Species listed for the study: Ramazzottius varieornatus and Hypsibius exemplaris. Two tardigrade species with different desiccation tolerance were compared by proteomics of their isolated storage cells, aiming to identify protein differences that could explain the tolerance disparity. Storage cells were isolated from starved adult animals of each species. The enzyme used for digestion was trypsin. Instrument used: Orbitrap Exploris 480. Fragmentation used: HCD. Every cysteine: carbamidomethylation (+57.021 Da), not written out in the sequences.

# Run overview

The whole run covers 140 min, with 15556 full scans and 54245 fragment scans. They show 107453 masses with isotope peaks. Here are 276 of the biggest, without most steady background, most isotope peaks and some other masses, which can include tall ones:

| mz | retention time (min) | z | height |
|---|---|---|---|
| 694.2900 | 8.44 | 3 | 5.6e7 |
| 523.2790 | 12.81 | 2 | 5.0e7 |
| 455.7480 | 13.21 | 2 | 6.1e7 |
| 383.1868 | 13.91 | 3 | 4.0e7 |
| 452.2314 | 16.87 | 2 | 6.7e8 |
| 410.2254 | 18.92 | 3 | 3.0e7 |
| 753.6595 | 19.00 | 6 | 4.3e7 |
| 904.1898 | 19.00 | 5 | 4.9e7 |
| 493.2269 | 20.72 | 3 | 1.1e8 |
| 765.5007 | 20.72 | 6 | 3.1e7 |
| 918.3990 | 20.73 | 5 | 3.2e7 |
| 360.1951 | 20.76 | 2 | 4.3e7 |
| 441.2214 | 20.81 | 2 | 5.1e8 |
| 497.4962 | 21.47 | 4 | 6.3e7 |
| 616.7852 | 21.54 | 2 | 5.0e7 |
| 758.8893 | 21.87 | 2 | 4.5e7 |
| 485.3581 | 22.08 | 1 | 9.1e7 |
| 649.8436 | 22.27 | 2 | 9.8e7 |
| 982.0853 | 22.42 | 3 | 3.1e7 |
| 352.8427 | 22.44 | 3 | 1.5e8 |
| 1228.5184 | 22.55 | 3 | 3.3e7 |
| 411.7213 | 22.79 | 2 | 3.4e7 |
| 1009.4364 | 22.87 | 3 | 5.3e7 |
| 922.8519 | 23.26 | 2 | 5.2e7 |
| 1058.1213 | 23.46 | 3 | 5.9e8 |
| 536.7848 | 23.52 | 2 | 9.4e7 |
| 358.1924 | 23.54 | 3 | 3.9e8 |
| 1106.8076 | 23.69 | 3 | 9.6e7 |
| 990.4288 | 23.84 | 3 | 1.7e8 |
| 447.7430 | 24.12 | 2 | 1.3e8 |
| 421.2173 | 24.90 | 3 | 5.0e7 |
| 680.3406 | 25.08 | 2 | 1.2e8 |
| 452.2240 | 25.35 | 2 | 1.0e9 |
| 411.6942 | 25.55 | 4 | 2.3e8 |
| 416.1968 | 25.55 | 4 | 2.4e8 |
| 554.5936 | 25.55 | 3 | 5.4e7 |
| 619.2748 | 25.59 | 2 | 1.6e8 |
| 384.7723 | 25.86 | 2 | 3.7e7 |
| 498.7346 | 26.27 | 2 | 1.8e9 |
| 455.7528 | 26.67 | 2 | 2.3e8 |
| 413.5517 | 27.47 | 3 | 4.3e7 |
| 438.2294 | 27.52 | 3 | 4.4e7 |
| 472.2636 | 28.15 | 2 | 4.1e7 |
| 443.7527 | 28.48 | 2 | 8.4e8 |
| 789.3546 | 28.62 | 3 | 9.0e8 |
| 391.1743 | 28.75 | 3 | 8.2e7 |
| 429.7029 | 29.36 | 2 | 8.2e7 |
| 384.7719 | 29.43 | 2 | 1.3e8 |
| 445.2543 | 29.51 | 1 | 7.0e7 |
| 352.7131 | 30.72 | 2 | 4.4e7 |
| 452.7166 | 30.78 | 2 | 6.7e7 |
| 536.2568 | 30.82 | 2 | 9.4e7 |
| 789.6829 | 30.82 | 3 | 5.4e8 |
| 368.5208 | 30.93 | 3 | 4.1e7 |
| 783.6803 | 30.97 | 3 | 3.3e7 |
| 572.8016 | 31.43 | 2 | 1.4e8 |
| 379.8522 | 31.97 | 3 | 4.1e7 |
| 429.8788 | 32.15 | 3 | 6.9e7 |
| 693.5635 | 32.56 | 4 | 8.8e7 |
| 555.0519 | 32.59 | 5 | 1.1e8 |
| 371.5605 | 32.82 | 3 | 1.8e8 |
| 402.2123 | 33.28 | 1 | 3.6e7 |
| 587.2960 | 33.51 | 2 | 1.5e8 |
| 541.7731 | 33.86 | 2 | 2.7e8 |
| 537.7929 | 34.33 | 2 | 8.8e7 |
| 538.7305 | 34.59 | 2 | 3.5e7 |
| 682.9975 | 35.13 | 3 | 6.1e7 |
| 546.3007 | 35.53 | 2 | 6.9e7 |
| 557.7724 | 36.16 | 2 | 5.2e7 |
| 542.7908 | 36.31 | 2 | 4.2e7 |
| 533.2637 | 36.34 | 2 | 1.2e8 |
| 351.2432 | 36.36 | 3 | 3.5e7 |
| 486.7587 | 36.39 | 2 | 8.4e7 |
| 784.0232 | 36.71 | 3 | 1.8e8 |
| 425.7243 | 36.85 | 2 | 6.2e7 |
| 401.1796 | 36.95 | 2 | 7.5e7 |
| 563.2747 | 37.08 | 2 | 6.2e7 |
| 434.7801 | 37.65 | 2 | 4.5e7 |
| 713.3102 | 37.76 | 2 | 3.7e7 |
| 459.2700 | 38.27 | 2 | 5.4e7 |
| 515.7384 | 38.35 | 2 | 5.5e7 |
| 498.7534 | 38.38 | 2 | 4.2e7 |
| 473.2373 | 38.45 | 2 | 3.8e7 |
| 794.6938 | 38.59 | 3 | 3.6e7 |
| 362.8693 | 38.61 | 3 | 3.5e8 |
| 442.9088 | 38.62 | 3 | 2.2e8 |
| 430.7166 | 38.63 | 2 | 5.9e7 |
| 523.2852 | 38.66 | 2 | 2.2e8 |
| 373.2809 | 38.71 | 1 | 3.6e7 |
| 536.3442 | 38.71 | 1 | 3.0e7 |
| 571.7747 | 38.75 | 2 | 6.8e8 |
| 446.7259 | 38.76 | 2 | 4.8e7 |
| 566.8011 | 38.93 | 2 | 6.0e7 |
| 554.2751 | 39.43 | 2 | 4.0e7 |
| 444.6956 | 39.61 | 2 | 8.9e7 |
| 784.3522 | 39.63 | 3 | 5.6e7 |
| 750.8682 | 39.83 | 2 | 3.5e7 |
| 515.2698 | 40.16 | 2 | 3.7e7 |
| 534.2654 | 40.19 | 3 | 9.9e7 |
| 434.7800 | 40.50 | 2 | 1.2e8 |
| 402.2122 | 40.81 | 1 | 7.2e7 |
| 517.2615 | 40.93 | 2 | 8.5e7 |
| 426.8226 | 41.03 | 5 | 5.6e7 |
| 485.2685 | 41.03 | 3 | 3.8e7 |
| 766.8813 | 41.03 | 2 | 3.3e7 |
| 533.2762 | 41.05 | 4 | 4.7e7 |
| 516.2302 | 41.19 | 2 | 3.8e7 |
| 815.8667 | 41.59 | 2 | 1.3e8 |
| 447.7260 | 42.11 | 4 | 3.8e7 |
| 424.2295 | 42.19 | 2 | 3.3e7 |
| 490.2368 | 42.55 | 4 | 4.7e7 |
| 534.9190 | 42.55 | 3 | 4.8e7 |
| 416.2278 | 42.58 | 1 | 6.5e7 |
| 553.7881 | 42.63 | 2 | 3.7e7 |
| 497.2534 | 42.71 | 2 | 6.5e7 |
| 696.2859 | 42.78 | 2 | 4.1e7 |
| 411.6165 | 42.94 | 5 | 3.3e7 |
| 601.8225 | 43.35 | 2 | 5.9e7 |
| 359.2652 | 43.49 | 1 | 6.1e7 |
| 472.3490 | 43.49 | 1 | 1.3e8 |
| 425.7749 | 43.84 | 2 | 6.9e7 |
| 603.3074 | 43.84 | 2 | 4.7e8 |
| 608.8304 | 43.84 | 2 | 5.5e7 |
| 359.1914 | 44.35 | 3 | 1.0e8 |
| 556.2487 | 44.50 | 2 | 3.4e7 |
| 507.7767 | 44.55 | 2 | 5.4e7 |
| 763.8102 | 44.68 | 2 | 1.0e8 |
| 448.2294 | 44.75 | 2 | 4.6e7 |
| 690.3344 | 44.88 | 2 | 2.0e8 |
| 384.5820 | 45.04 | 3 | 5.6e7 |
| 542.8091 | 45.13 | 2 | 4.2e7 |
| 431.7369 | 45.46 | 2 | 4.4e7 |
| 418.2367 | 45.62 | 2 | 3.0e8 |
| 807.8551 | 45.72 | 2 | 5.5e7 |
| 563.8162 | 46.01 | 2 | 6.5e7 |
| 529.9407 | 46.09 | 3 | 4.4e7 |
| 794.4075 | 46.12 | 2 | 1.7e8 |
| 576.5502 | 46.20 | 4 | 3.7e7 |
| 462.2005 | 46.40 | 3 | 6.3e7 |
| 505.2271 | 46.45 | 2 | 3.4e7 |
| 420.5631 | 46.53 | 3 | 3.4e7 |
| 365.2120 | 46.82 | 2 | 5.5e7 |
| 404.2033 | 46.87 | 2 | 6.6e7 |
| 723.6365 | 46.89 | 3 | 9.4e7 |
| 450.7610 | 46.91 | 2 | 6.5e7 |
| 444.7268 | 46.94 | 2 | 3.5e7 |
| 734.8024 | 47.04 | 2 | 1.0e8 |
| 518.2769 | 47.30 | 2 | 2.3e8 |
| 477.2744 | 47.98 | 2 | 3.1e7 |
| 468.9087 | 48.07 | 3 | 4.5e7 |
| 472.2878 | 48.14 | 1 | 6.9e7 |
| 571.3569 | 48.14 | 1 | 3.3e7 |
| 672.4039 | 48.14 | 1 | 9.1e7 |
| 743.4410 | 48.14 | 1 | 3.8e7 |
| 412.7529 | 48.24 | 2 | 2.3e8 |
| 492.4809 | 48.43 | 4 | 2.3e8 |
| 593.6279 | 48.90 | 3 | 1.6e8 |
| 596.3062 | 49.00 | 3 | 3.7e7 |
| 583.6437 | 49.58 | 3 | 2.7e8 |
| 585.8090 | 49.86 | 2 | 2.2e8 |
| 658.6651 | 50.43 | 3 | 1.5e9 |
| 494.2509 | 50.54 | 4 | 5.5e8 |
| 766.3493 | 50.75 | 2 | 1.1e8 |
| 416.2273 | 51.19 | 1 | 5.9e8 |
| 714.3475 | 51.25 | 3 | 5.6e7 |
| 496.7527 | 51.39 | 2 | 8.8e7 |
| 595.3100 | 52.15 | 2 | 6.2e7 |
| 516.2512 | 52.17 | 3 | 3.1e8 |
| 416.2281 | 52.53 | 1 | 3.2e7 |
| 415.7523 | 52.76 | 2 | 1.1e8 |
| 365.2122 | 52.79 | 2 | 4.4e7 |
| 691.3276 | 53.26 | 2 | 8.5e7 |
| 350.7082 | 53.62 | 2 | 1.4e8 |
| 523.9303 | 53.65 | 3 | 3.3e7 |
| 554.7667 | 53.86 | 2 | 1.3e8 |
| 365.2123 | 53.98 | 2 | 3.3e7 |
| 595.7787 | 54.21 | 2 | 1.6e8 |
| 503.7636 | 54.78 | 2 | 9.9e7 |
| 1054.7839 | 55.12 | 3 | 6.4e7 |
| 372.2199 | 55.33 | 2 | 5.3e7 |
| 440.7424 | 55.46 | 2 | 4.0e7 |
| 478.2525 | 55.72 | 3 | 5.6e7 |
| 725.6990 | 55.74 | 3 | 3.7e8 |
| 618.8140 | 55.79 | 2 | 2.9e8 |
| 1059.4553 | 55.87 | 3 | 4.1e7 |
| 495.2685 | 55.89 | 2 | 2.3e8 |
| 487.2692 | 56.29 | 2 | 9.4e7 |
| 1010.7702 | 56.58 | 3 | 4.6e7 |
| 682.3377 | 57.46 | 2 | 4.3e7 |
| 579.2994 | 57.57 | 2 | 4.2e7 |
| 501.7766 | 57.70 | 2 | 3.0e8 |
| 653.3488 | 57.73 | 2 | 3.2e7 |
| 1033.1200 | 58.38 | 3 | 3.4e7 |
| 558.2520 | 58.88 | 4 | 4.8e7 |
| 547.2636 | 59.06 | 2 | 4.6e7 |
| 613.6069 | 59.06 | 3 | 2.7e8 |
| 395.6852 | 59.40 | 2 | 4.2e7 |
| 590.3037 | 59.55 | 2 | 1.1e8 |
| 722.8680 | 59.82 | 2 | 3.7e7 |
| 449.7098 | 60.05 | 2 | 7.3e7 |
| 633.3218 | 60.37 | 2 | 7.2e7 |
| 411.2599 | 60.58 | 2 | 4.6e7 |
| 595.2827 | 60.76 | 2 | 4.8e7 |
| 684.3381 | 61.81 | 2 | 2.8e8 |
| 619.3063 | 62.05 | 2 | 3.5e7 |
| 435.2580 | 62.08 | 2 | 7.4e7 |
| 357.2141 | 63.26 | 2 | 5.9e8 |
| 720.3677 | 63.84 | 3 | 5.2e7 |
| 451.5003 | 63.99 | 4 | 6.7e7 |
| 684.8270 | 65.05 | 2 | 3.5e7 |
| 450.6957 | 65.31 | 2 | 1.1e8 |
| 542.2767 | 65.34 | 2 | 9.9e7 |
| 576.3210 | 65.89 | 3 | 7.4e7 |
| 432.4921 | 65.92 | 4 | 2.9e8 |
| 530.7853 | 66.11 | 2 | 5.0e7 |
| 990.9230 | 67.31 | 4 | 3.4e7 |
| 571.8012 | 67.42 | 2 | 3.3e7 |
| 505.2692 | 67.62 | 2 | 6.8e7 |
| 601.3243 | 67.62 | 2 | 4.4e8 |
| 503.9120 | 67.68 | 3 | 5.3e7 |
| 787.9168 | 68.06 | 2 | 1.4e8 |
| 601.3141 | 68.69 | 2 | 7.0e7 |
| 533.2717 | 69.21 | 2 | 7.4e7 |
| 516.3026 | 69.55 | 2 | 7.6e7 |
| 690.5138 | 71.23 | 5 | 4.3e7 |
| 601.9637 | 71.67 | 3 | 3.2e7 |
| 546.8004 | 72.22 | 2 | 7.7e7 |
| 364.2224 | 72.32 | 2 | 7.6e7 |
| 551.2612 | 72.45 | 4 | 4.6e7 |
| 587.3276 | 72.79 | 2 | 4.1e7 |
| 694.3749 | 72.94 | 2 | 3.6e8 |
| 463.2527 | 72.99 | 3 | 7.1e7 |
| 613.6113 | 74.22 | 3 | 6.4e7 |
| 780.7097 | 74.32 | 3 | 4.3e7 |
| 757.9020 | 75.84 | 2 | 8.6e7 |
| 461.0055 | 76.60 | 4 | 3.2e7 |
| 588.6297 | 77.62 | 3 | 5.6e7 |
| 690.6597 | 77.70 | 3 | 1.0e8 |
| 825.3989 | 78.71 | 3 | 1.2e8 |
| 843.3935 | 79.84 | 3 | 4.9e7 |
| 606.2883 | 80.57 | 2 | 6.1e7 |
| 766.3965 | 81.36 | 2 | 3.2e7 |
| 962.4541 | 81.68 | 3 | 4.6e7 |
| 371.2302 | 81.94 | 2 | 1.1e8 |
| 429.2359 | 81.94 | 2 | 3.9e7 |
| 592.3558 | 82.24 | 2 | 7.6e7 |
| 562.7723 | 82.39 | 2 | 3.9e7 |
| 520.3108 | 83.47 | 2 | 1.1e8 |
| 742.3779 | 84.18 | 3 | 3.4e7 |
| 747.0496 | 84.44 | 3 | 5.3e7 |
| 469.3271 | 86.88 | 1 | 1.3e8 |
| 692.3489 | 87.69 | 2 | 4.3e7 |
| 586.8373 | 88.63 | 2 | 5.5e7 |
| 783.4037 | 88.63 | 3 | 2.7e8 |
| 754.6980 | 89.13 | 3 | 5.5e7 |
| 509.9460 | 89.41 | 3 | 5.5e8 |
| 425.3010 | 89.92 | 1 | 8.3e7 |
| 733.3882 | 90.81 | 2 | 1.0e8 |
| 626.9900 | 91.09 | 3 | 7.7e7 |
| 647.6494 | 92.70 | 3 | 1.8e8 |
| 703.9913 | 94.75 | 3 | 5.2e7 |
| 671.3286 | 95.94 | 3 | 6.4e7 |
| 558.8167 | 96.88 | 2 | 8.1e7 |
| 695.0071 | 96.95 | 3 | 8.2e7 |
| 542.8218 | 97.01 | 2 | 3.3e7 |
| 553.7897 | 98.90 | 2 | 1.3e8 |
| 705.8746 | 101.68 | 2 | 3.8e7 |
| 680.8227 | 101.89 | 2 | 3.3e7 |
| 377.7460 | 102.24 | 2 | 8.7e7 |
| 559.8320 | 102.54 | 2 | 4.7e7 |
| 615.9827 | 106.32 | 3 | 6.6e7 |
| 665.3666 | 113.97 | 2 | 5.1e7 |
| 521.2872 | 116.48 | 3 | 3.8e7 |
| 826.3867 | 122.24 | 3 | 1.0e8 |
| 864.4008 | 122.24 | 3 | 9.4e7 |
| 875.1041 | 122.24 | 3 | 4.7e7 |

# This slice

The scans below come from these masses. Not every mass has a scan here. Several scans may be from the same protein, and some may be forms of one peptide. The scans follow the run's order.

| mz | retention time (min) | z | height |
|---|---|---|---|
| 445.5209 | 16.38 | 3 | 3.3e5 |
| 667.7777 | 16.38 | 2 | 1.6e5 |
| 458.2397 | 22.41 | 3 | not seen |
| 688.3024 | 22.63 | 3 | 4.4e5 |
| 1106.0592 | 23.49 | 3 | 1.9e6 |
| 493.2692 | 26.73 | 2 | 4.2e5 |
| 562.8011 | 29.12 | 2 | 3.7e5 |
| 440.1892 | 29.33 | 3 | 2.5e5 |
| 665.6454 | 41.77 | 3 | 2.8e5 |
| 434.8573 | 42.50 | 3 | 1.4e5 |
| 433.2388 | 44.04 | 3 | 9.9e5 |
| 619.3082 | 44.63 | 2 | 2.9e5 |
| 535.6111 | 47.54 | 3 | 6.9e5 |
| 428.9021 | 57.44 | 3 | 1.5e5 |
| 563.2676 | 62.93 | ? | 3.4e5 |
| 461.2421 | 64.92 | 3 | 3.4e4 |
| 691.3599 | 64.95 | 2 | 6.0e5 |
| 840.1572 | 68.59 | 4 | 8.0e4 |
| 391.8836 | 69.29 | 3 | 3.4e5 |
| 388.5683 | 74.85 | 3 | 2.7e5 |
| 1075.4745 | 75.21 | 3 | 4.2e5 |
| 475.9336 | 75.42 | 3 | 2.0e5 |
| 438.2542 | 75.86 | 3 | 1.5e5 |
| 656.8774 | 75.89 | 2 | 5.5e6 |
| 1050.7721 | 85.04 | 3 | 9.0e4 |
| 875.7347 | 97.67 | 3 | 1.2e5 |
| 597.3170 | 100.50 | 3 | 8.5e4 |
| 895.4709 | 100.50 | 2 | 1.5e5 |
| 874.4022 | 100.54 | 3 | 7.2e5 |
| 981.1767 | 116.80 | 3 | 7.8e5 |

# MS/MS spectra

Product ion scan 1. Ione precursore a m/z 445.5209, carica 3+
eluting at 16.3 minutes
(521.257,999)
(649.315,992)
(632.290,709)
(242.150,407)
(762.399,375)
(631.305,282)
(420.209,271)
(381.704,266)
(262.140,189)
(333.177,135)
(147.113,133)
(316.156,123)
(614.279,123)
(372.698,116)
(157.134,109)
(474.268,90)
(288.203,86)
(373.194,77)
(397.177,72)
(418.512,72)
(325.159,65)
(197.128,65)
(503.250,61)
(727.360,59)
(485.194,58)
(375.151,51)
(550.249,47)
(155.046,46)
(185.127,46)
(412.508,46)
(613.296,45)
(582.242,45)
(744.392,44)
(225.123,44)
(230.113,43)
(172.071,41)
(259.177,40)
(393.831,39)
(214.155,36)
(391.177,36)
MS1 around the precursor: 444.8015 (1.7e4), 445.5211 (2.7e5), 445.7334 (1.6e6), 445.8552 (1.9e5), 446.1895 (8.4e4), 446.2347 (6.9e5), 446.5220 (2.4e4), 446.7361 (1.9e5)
Proposed peptide: GNM[Oxidation]EHEM[Oxidation]GELR - 0.90
Protein: Uncharacterized protein (RvY_04649, A0A1D1UZ04)
Assignments: 155.046 (b2-NH3); 172.071 (b2); 288.203 (y2); 474.268 (y4); 550.249 (y9-CH4SO++); 582.242 (y9++)

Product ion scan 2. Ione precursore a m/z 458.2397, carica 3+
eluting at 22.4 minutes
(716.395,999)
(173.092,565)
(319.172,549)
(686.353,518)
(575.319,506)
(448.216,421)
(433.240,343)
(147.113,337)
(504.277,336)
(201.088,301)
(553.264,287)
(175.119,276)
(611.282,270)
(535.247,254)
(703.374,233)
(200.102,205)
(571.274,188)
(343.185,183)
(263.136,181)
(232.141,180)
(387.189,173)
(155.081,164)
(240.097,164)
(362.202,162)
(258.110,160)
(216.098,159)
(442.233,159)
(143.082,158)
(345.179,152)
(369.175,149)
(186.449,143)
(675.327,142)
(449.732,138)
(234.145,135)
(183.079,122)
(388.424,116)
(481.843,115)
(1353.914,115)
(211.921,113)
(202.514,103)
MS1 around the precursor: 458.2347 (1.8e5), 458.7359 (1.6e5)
Proposed peptide: EKEPSVQAAAQSK - 0.99
Protein: Tr-type G domain-containing protein (RvY_13967-1, A0A1D1VUV5)
Assignments: 143.082 (internal-AA); 147.113 (y1); 173.092 (y3-NH3++); 200.102 (internal-QA); 216.098 (internal-QS); 234.145 (y2); 343.185 (y7-H2O++); 345.179 (y3-NH3); 362.202 (y3); 369.175 (b3-H2O); 387.189 (b3); 433.240 (y4); 442.233 (internal-KEPS); 504.277 (y5); 553.264 (b5-H2O); 571.274 (b5); 575.319 (y6); 686.353 (y7-NH3); 703.374 (y7)

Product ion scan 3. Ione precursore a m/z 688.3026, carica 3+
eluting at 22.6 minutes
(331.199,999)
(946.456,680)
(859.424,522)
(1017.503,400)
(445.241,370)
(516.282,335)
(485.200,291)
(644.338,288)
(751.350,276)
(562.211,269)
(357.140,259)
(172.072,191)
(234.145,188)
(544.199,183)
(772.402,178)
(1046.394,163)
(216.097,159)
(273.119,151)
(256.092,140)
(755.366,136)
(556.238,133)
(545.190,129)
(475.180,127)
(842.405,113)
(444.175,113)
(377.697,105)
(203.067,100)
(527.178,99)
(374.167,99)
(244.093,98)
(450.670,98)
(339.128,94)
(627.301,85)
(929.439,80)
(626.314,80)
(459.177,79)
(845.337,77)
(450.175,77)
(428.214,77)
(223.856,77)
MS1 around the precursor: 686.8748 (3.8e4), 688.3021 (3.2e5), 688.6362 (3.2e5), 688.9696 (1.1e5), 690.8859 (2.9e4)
Proposed peptide: NGTSDSPGSDQASSQQANPSK - 0.99
Protein: Uncharacterized protein (RvY_04649, A0A1D1UZ04)
Assignments: 172.072 (b2); 203.067 (internal-SD); 216.097 (internal-SQ); 234.145 (y2); 244.093 (internal-DQ); 256.092 (b3-NH3); 273.119 (b3); 331.199 (y3); 357.140 (internal-DSPG); 374.167 (internal-QASS); 377.697 (y7-H2O++); 428.214 (y4-NH3); 445.241 (y4); 475.180 (b5); 485.200 (internal-PGSDQ); 516.282 (y5); 544.199 (b6-H2O); 545.190 (b6-NH3); 556.238 (internal-PGSDQA); 562.211 (b6); 644.338 (y6); 751.350 (y15++); 755.366 (y7-NH3); 772.402 (y7); 842.405 (y8-NH3); 859.424 (y8); 929.439 (y9-NH3); 946.456 (y9); 1017.503 (y10)

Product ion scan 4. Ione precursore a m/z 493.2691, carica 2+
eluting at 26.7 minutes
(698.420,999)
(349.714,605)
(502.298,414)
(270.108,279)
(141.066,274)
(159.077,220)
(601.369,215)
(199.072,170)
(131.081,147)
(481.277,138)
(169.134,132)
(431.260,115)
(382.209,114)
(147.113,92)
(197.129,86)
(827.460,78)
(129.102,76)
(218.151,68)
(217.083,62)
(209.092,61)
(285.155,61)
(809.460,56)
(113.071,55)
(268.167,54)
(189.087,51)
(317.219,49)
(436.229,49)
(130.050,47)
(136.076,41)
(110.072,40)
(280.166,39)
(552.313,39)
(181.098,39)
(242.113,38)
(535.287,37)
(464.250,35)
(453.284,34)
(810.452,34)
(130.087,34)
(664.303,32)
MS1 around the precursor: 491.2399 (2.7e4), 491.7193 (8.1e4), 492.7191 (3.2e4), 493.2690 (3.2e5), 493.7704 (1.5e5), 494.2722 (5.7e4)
Proposed peptide: ASEPVANVAK - 0.99
Protein: Tr-type G domain-containing protein (RvY_13967-1, A0A1D1VUV5)
Assignments: 129.102 (y1-H2O); 130.087 (y1-NH3); 131.081 (a2); 141.066 (b2-H2O); 147.113 (y1); 159.077 (b2); 169.134 (internal-PV-CO); 189.087 (internal-SE-CO); 197.129 (internal-PV); 199.072 (internal-SE-H2O); 217.083 (internal-SE); 218.151 (y2); 268.167 (internal-PVA); 270.108 (b3-H2O); 285.155 (internal-VAN); 317.219 (y3); 349.714 (y7++); 382.209 (internal-PVAN); 431.260 (y4); 481.277 (internal-PVANV); 502.298 (y5); 552.313 (internal-PVANVA); 601.369 (y6); 698.420 (y7); 809.460 (y8-H2O); 827.460 (y8)

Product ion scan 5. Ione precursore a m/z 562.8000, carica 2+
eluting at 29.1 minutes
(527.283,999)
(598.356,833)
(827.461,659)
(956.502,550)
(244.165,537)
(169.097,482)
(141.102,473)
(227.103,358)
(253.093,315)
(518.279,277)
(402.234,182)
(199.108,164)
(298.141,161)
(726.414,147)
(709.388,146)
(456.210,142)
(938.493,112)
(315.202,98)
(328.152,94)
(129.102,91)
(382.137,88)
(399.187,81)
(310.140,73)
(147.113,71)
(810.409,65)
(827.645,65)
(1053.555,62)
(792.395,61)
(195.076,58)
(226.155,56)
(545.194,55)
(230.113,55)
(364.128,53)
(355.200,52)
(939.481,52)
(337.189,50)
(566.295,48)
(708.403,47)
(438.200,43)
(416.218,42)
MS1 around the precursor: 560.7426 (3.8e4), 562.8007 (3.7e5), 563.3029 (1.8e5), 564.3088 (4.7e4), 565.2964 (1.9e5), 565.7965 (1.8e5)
Proposed peptide: APETQPVSAPK - 0.99
Protein: Tr-type G domain-containing protein (RvY_13967-1, A0A1D1VUV5)
Assignments: 129.102 (y1-H2O); 141.102 (a2); 147.113 (y1); 169.097 (b2); 199.108 (internal-PE-CO); 226.155 (y2-H2O); 227.103 (internal-PE); 230.113 (internal-TQ); 244.165 (y2); 298.141 (b3); 310.140 (internal-PET-H2O); 315.202 (y3); 328.152 (internal-PET); 355.200 (y7-NH3++); 399.187 (b4); 402.234 (y4); 456.210 (internal-PETQ); 518.279 (y10-H2O++); 527.283 (y10++); 598.356 (y6); 708.403 (y7-H2O); 709.388 (y7-NH3); 726.414 (y7); 792.395 (b8-H2O); 827.461 (y8); 938.493 (y9-H2O); 939.481 (y9-NH3); 956.502 (y9); 1053.555 (y10)

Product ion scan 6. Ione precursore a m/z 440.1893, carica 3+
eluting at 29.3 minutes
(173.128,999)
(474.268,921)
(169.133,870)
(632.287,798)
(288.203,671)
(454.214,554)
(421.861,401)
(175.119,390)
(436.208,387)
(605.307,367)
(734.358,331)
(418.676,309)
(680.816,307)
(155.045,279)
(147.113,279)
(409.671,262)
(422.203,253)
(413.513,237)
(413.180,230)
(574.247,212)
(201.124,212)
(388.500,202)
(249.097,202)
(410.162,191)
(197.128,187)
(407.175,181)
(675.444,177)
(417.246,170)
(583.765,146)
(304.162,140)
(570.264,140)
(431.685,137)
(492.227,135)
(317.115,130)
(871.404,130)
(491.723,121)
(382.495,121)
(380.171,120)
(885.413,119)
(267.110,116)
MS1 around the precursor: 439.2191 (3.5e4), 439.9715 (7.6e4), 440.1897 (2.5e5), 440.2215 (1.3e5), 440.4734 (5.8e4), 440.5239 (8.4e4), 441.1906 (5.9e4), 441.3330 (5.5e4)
Compared with scan 1, this peptide measures about 15.99 Da lighter. The peaks in common include that scan's y2 and y4. Moved by the same mass, divided by the ion's charge: scan 1's y9++ to 574.247.
Proposed peptide: GNM[Oxidation]EHEMGELR - 0.99
Protein: Uncharacterized protein (RvY_04649, A0A1D1UZ04)
Assignments: 155.045 (b2-NH3); 175.119 (y1); 288.203 (y2); 417.246 (y3); 436.208 (y7++); 474.268 (y4); 491.723 (y8-H2O++); 492.227 (y8-H2O++ M+1); 574.247 (y9++); 605.307 (y5); 734.358 (y6); 871.404 (y7)

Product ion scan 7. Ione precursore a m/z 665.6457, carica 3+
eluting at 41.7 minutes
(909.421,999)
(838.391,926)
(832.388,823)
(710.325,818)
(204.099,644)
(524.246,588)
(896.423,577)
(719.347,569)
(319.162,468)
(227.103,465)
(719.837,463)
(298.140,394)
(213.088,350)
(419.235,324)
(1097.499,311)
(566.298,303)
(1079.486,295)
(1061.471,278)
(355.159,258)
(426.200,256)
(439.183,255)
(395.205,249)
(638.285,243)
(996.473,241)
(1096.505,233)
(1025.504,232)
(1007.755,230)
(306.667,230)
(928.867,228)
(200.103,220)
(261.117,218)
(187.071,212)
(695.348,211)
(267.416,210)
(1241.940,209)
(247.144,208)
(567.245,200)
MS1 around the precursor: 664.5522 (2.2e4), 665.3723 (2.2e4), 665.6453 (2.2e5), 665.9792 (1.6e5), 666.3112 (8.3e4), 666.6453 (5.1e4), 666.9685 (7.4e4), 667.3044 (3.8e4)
Proposed peptide: AVSHEWQASTKPDPEAGAN - 0.99
Protein: Small ribosomal subunit protein uS2 (RvY_17830-1, A0A1D1W3J7)
Assignments: 187.071 (y2-NH3); 200.103 (internal-QA); 204.099 (y2); 213.088 (internal-PD); 227.103 (internal-PE); 261.117 (y3); 298.140 (internal-PEA); 355.159 (internal-PEAG); 395.205 (b4); 426.200 (internal-PEAGA); 439.183 (internal-PDPE); 524.246 (b5); 710.325 (b6); 719.347 (b13++); 832.388 (b15++); 838.391 (b7); 896.423 (b17++); 909.421 (b8); 1079.486 (b10-H2O); 1097.499 (b10)

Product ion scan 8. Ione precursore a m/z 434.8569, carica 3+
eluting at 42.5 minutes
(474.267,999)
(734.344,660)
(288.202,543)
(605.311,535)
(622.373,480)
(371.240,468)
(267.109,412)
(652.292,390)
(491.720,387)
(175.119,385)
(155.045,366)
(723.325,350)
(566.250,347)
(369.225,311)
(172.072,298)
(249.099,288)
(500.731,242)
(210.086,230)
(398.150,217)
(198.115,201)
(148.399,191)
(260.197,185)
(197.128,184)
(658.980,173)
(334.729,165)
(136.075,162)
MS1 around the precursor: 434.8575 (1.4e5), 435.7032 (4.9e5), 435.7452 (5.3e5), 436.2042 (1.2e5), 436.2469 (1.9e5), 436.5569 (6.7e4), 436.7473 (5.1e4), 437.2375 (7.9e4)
Relative to scan 6, this peptide measures about 16.00 Da lighter. The peaks in common include scan 6's y1, y2, y4, y5 and y6. Shifted by that mass, divided by the ion's charge: scan 6's y9++ to 566.250.
Proposed peptide: GNMEHEMGELR - 0.99
Protein: Uncharacterized protein (RvY_04649, A0A1D1UZ04)
Assignments: 155.045 (b2-NH3); 172.072 (b2); 175.119 (y1); 249.099 (internal-EH-H2O); 267.109 (internal-EH); 288.202 (y2); 398.150 (internal-MEH); 474.267 (y4); 491.720 (y8-H2O++); 500.731 (y8++); 566.250 (y9++); 605.311 (y5); 734.344 (y6)

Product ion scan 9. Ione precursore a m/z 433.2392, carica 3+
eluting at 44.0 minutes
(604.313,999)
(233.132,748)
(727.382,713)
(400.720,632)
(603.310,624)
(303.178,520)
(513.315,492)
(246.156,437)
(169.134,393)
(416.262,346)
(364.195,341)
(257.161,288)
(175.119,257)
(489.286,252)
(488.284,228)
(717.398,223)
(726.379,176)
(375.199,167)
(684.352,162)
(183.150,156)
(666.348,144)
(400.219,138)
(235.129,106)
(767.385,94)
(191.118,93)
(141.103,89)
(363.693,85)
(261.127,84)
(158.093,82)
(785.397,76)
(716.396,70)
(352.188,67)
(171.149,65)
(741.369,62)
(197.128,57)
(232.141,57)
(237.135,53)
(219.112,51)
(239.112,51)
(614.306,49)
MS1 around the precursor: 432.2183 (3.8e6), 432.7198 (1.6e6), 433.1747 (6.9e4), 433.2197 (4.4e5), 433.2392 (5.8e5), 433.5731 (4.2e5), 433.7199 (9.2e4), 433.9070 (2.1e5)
Proposed peptide: FAVHTGATPIAGR - 0.99
Protein: Small ribosomal subunit protein uS2 (RvY_17830-1, A0A1D1W3J7)
Assignments: 158.093 (y1-NH3); 175.119 (y1); 191.118 (a2); 219.112 (b2); 232.141 (y2); 257.161 (y5++); 303.178 (y3); 416.262 (y4); 513.315 (y5); 684.352 (b7); 767.385 (b8-H2O); 785.397 (b8)

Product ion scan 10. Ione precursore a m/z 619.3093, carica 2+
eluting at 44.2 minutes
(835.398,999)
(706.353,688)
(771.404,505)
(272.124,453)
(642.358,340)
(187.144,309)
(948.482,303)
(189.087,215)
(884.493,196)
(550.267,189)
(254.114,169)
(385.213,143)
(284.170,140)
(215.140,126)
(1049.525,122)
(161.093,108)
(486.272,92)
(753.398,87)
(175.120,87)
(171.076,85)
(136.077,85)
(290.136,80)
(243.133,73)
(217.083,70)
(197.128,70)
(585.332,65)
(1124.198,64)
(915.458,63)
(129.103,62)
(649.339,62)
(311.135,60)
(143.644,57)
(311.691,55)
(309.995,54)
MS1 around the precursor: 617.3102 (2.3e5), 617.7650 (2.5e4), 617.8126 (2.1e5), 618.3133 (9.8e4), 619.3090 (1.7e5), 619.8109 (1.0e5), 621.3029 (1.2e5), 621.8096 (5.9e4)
Proposed peptide: no reliable match

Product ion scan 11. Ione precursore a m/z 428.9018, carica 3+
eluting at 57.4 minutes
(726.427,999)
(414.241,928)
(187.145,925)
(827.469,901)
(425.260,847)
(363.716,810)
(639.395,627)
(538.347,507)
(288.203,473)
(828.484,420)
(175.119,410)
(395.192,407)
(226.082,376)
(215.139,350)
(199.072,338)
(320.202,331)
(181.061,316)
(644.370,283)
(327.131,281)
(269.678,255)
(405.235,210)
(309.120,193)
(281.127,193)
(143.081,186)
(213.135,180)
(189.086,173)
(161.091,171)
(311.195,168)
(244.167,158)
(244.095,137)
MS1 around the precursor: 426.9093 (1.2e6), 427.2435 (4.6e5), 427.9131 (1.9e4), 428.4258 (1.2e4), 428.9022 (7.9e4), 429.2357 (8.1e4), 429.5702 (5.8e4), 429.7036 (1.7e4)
Proposed peptide: ENTLTSTLHIR - 0.99
Protein: Ig-like domain-containing protein (RvY_15206-1, A0A1D1VU27)
Assignments: 161.091 (internal-TS-CO); 175.119 (y1); 187.145 (internal-TL-CO); 189.086 (internal-TS); 213.135 (y3++); 215.139 (internal-TL); 226.082 (b2-H2O); 244.095 (b2); 269.678 (y4++); 288.203 (y2); 311.195 (y5-H2O++); 320.202 (y5++); 327.131 (b3-H2O); 363.716 (y6++); 405.235 (y7-H2O++); 414.241 (y7++); 425.260 (y3); 538.347 (y4); 639.395 (y5); 726.427 (y6); 827.469 (y7)

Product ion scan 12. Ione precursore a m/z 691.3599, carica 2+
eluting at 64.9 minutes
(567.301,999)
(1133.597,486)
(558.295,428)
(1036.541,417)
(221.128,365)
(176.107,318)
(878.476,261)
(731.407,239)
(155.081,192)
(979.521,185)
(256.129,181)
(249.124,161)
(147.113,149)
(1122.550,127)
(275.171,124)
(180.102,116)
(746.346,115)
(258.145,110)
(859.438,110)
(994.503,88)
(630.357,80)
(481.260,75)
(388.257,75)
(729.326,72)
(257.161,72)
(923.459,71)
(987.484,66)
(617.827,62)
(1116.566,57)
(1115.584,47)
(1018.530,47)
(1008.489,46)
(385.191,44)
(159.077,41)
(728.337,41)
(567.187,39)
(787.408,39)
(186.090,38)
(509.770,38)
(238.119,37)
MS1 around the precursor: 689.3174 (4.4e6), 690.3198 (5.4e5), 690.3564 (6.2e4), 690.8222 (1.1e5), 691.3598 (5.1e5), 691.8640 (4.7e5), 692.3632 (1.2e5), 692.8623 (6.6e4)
Proposed peptide: FTPGTFTNQIQK - 0.99
Protein: Small ribosomal subunit protein uS2 (RvY_17830-1, A0A1D1W3J7)
Assignments: 147.113 (y1); 155.081 (internal-PG); 159.077 (internal-GT); 221.128 (a2); 238.119 (internal-TPG-H2O); 249.124 (b2); 256.129 (internal-TPG); 257.161 (y2-H2O); 258.145 (y2-NH3); 275.171 (y2); 385.191 (b4-H2O); 388.257 (y3); 481.260 (y8-H2O++); 509.770 (y9-H2O++); 558.295 (y10-H2O++); 567.301 (y10++); 617.827 (y11++); 630.357 (y5); 731.407 (y6); 878.476 (y7); 979.521 (y8); 1018.530 (y9-H2O); 1036.541 (y9); 1115.584 (y10-H2O); 1116.566 (y10-NH3); 1133.597 (y10)

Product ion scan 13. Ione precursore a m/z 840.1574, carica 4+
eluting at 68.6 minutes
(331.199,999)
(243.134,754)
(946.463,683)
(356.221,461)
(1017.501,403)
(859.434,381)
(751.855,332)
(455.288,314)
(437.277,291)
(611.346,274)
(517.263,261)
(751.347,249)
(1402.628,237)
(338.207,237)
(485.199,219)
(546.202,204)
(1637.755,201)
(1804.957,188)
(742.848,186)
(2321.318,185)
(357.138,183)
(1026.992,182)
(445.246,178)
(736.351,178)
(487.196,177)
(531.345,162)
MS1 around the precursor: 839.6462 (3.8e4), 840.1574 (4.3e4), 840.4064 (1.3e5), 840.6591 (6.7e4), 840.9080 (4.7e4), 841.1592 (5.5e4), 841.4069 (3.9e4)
Compared with scan 3, this peptide measures about 1294.71 Da heavier. Recurring here: that scan's y3, y4, y8, y9, y10 and y15++.
Proposed peptide: ELIVVQEEVVRN[Deamidated]GTSDSPGSDQASSQQANPSK - 0.85
Protein: Uncharacterized protein (RvY_04649, A0A1D1UZ04)
Assignments: 243.134 (b2); 331.199 (y3); 338.207 (b3-H2O); 356.221 (b3); 437.277 (b4-H2O); 445.246 (y4); 455.288 (b4); 485.199 (internal-PGSDQ); 742.848 (y15-NH3++); 751.347 (y15++); 751.855 (y15++ M+1); 859.434 (y8); 946.463 (y9); 1017.501 (y10); 1402.628 (y27++)

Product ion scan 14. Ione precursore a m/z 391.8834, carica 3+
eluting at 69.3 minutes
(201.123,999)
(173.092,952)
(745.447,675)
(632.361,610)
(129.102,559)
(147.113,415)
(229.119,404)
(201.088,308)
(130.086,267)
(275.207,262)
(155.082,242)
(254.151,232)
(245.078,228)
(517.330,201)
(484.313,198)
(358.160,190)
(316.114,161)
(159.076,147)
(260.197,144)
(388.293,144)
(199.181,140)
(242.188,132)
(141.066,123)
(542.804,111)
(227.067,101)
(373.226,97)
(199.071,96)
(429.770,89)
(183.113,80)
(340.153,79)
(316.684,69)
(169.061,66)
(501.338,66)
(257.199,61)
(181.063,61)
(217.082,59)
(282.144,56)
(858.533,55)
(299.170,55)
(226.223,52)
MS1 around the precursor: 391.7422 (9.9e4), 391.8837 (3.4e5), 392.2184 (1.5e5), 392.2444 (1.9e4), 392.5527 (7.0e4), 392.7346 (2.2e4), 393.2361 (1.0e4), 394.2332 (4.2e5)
Proposed peptide: AEDLLDELKK - 0.99
Protein: PRA1 family protein (RvY_04998, A0A1D1UTI5)
Assignments: 129.102 (y1-H2O); 130.086 (y1-NH3); 147.113 (y1); 173.092 (a2); 201.088 (b2); 201.123 (internal-DL-CO); 217.082 (internal-ED-CO); 227.067 (internal-ED-H2O); 229.119 (internal-DL); 242.188 (internal-LK); 245.078 (internal-ED); 257.199 (y2-H2O); 275.207 (y2); 316.114 (b3); 316.684 (y5++); 340.153 (internal-EDL-H2O); 358.160 (internal-EDL); 373.226 (y6++); 388.293 (y3); 429.770 (y7++); 517.330 (y4); 542.804 (y9-H2O++); 632.361 (y5); 745.447 (y6); 858.533 (y7)

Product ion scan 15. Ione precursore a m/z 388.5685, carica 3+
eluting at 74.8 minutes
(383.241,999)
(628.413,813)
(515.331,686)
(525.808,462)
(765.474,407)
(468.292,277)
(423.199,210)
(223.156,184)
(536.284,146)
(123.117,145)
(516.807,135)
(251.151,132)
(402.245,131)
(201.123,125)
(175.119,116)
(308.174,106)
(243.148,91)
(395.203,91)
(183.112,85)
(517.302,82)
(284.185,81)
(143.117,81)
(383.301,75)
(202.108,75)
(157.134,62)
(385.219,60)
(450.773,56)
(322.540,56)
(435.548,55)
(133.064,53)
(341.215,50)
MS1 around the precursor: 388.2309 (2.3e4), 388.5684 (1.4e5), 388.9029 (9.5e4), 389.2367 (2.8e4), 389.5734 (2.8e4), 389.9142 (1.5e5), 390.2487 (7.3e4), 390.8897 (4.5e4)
Proposed peptide: LDGIHIINLR - 0.99
Protein: Small ribosomal subunit protein uS2 (RvY_17830-1, A0A1D1W3J7)
Assignments: 175.119 (y1); 201.123 (a2); 223.156 (internal-IH-CO); 251.151 (internal-IH); 308.174 (internal-GIH); 383.241 (y6++); 385.219 (y3-NH3); 402.245 (y3); 423.199 (internal-DGIH); 468.292 (y8++); 515.331 (y4); 516.807 (y9-H2O++); 525.808 (y9++); 536.284 (b5); 628.413 (y5); 765.474 (y6)

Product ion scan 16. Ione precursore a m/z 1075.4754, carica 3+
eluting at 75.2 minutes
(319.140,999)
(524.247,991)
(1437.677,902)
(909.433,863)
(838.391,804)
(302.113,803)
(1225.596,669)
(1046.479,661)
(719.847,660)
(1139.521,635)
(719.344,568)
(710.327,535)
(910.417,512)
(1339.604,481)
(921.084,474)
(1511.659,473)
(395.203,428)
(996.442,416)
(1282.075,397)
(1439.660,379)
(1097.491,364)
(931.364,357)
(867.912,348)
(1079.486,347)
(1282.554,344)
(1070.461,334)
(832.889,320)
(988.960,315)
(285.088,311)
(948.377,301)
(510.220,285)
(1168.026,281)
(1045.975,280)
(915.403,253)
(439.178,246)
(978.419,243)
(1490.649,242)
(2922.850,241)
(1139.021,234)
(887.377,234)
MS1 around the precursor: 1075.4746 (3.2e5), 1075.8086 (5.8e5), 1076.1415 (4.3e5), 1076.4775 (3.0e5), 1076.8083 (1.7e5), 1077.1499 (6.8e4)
Against scan 7, the neutral mass is about 1229.49 Da heavier. Recurring here: that scan's b4, b5, b6, b7, b8, b10 and b13++.
Proposed peptide: AVSHEWQASTKPDPEAGANNWGGGNNTENW - 0.90
Protein: Small ribosomal subunit protein uS2 (RvY_17830-1, A0A1D1W3J7)
Assignments: 302.113 (y2-NH3); 319.140 (y2); 395.203 (b4); 510.220 (internal-PDPEA); 524.247 (b5); 710.327 (b6); 719.344 (b13++); 719.847 (b13++ M+1); 838.391 (b7); 867.912 (b16++); 909.433 (b8); 931.364 (y9-NH3); 948.377 (y9); 988.960 (b19++); 996.442 (b9); 1045.975 (b20++); 1046.479 (b20++ M+1); 1079.486 (b10-H2O); 1097.491 (b10); 1139.021 (b21++); 1225.596 (b11); 1437.677 (b13)

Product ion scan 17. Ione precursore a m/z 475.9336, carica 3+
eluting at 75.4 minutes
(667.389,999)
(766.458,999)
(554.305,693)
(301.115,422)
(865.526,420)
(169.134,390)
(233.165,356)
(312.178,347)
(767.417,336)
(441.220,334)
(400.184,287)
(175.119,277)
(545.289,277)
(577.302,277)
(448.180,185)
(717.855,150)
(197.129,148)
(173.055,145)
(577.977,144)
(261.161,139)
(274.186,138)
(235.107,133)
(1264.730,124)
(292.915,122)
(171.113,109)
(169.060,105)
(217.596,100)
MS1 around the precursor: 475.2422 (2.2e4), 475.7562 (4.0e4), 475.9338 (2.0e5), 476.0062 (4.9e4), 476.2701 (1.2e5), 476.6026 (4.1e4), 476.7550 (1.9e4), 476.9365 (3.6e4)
Proposed peptide: IFDGQVVILEHR - 0.99
Protein: Tr-type G domain-containing protein (RvY_13967-1, A0A1D1VUV5)
Assignments: 173.055 (internal-DG); 175.119 (y1); 233.165 (a2); 261.161 (b2); 301.115 (internal-DGQ); 312.178 (y2); 400.184 (internal-DGQV); 441.220 (y3); 448.180 (internal-FDGQ); 554.305 (y4); 667.389 (y5); 766.458 (y6); 865.526 (y7)

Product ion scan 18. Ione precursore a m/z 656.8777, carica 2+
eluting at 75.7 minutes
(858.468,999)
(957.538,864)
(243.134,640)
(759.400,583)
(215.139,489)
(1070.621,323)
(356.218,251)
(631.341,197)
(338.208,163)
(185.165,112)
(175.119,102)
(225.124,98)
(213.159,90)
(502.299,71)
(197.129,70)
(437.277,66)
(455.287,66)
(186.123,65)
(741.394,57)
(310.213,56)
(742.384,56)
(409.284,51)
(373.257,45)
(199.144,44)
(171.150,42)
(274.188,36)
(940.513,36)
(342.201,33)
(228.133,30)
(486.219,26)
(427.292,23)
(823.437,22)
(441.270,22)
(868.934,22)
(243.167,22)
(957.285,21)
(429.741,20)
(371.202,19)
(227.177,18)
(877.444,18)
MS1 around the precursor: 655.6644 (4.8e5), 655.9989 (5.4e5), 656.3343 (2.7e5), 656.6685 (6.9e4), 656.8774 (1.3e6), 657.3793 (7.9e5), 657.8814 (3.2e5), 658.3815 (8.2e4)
Relative to scan 13, this peptide measures about 2044.86 Da lighter. Recurring here: scan 13's b2, b3 and b4.
Proposed peptide: ELIVVQEEVVR - 0.99
Protein: Uncharacterized protein (RvY_04649, A0A1D1UZ04)
Assignments: 171.150 (internal-VV-CO); 175.119 (y1); 185.165 (internal-IV-CO); 199.144 (internal-VV); 213.159 (internal-IV); 215.139 (a2); 225.124 (b2-H2O); 227.177 (internal-LI); 228.133 (internal-VQ); 243.134 (b2); 274.188 (y2); 338.208 (b3-H2O); 356.218 (b3); 371.202 (y6-H2O++); 373.257 (y3); 427.292 (a4); 429.741 (y7++); 437.277 (b4-H2O); 455.287 (b4); 486.219 (internal-VQEE); 502.299 (y4); 631.341 (y5); 741.394 (y6-H2O); 759.400 (y6); 858.468 (y7); 957.538 (y8); 1070.621 (y9)

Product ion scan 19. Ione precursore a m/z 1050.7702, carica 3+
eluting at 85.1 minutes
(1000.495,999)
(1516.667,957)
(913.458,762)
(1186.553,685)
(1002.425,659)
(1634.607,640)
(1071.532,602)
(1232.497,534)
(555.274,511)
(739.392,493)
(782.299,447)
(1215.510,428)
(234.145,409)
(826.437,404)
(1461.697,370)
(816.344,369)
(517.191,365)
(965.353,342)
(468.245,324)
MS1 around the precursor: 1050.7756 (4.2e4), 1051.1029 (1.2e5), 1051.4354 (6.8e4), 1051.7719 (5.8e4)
Proposed peptide: DNDVRESWDDDDTAGGDTDASSSLASSFSK - 0.90
Protein: Tr-type G domain-containing protein (RvY_13967-1, A0A1D1VUV5)
Assignments: 234.145 (y2); 468.245 (y4); 555.274 (y5); 739.392 (y7); 782.299 (b13++); 816.344 (b7); 826.437 (y8); 913.458 (y9); 1000.495 (y10); 1002.425 (b8); 1071.532 (y11); 1186.553 (y12); 1232.497 (b10); 1516.667 (y16); 1634.607 (b14)

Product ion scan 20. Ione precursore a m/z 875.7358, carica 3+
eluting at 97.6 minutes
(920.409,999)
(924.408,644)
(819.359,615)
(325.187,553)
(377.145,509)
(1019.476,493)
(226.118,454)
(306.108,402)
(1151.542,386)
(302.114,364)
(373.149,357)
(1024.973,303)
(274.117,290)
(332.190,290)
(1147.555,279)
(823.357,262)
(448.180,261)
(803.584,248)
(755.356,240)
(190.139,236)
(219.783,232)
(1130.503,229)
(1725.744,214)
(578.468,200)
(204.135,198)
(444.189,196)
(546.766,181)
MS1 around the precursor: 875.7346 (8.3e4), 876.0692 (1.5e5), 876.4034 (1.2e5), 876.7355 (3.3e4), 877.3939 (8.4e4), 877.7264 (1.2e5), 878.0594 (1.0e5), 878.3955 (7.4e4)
Proposed peptide: DW[Trp->Kynurenin]AAEPQVSTNQFQVTGEDWQGK - 0.35
Protein: Small ribosomal subunit protein uS2 (RvY_17830-1, A0A1D1W3J7), if the peptide is right
Assignments: 204.135 (y2); 226.118 (internal-PQ); 274.117 (internal-DW-CO); 302.114 (internal-DW); 306.108 (b2); 325.187 (internal-PQV); 332.190 (y3); 377.145 (b3); 448.180 (b4); 819.359 (y7); 920.409 (y8); 1019.476 (y9); 1024.973 (y18++); 1130.503 (y10-NH3); 1151.542 (y21-H2O++)

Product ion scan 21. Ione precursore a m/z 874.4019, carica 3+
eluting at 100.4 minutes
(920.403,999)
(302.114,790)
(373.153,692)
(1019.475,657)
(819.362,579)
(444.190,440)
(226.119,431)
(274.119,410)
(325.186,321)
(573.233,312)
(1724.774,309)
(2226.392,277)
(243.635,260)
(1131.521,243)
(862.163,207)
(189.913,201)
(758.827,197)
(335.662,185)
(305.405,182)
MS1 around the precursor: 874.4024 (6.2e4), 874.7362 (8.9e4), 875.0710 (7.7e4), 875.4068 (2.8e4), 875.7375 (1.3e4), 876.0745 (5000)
Proposed peptide: DWAAEPQVSTNQFQVTGEDWQGK - 0.90
Protein: Small ribosomal subunit protein uS2 (RvY_17830-1, A0A1D1W3J7)
Assignments: 226.119 (internal-PQ); 274.119 (a2); 302.114 (b2); 325.186 (internal-PQV); 373.153 (b3); 444.190 (b4); 573.233 (b5); 819.362 (y7); 920.403 (y8); 1019.475 (y9); 1724.774 (y15)

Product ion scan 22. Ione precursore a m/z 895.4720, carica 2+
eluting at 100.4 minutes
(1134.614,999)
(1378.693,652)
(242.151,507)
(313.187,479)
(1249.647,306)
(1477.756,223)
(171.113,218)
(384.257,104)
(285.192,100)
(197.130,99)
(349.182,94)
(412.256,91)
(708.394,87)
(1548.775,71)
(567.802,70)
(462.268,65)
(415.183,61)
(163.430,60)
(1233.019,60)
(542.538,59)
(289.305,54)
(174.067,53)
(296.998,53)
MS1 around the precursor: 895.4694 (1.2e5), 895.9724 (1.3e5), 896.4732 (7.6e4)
Proposed peptide: AVAAVEDPSEIFVISSR - 0.99
Protein: Small ribosomal subunit protein uS2 (RvY_17830-1, A0A1D1W3J7)
Assignments: 171.113 (b2); 242.151 (b3); 285.192 (a4); 313.187 (b4); 349.182 (y3); 412.256 (b5); 415.183 (internal-AVED); 462.268 (y4); 708.394 (y6); 1134.614 (y10); 1249.647 (y11); 1378.693 (y12); 1477.756 (y13); 1548.775 (y14)

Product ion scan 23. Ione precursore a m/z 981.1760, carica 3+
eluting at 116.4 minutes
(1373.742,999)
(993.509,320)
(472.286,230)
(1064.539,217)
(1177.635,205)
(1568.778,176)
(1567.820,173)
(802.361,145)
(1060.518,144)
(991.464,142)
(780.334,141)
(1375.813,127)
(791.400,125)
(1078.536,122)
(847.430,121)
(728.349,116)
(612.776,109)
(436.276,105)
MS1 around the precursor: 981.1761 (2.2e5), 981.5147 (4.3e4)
Proposed peptide: TDHQPIVEASYVNIPVIAFASTDSPLR picked at isotope +1 - 0.85; else TDHQPIVEASYVN[Deamidated]IPVIAFASTDSPLR - 0.05
Protein: Small ribosomal subunit protein uS2 (RvY_17830-1, A0A1D1W3J7)
Assignments for the first candidate: 472.286 (y4); 612.776 (b11-NH3++); 791.400 (b7); 993.509 (y9); 1060.518 (b10-H2O); 1064.539 (y10); 1078.536 (b10); 1177.635 (y11); 1373.742 (y13)

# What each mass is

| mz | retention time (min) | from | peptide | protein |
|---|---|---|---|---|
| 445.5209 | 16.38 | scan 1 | GNM[Oxidation]EHEM[Oxidation]GELR | Uncharacterized protein (A0A1D1UZ04) |
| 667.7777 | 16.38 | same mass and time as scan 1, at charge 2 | GNM[Oxidation]EHEM[Oxidation]GELR | Uncharacterized protein (A0A1D1UZ04) |
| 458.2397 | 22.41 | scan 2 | EKEPSVQAAAQSK | Tr-type G domain-containing protein (A0A1D1VUV5) |
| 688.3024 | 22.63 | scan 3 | NGTSDSPGSDQASSQQANPSK | Uncharacterized protein (A0A1D1UZ04) |
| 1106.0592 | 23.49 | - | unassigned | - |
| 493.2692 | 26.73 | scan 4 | ASEPVANVAK | Tr-type G domain-containing protein (A0A1D1VUV5) |
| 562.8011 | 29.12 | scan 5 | APETQPVSAPK | Tr-type G domain-containing protein (A0A1D1VUV5) |
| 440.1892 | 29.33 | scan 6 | GNM[Oxidation]EHEMGELR | Uncharacterized protein (A0A1D1UZ04) |
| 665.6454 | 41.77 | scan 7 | AVSHEWQASTKPDPEAGAN | Small ribosomal subunit protein uS2 (A0A1D1W3J7) |
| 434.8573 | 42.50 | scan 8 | GNMEHEMGELR | Uncharacterized protein (A0A1D1UZ04) |
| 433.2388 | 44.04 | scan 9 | FAVHTGATPIAGR | Small ribosomal subunit protein uS2 (A0A1D1W3J7) |
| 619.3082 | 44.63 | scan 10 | unassigned | - |
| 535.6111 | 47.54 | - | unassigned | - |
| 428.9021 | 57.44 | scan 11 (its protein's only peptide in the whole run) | ENTLTSTLHIR | Ig-like domain-containing protein (A0A1D1VU27) (rests on one peptide) |
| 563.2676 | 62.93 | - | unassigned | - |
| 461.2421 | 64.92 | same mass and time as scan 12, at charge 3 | FTPGTFTNQIQK | Small ribosomal subunit protein uS2 (A0A1D1W3J7) |
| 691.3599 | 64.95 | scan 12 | FTPGTFTNQIQK | Small ribosomal subunit protein uS2 (A0A1D1W3J7) |
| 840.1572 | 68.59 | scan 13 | ELIVVQEEVVRN[Deamidated]GTSDSPGSDQASSQQANPSK | Uncharacterized protein (A0A1D1UZ04) |
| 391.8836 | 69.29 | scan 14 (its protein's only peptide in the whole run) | AEDLLDELKK | PRA1 family protein (A0A1D1UTI5) (rests on one peptide) |
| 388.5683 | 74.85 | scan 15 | LDGIHIINLR | Small ribosomal subunit protein uS2 (A0A1D1W3J7) |
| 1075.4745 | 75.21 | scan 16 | AVSHEWQASTKPDPEAGANNWGGGNNTENW | Small ribosomal subunit protein uS2 (A0A1D1W3J7) |
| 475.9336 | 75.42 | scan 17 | IFDGQVVILEHR | Tr-type G domain-containing protein (A0A1D1VUV5) |
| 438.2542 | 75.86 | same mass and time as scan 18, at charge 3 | ELIVVQEEVVR | Uncharacterized protein (A0A1D1UZ04) |
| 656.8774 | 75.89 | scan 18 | ELIVVQEEVVR | Uncharacterized protein (A0A1D1UZ04) |
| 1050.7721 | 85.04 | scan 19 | DNDVRESWDDDDTAGGDTDASSSLASSFSK | Tr-type G domain-containing protein (A0A1D1VUV5) |
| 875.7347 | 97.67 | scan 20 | DW[Trp->Kynurenin]AAEPQVSTNQFQVTGEDWQGK (only a guess) | Small ribosomal subunit protein uS2 (A0A1D1W3J7), if the peptide is right |
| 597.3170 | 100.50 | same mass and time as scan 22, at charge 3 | AVAAVEDPSEIFVISSR | Small ribosomal subunit protein uS2 (A0A1D1W3J7) |
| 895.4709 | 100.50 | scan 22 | AVAAVEDPSEIFVISSR | Small ribosomal subunit protein uS2 (A0A1D1W3J7) |
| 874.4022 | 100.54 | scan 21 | DWAAEPQVSTNQFQVTGEDWQGK | Small ribosomal subunit protein uS2 (A0A1D1W3J7) |
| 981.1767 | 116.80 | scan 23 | TDHQPIVEASYVNIPVIAFASTDSPLR picked at isotope +1 | Small ribosomal subunit protein uS2 (A0A1D1W3J7) |

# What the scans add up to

- Scans 1, 3, 6, 8, 13 and 18: 4 peptides of Uncharacterized protein (RvY_04649, A0A1D1UZ04). These scans cover residues 416-426 and 434-465 of its 472 residues.
- Scans 2, 4, 5, 17 and 19: 5 peptides of Tr-type G domain-containing protein (RvY_13967-1, A0A1D1VUV5). These scans cover residues 5-34, 61-81, 90-102 and 467-478 of its 572 residues.
- Scans 7, 9, 12, 15, 16, 21, 22 and 23: 8 peptides of Small ribosomal subunit protein uS2 (RvY_17830-1, A0A1D1W3J7). These scans cover residues 45-54, 66-82, 92-116, 131-157 and 263-315 of its 315 residues. Scan 20 may belong here too.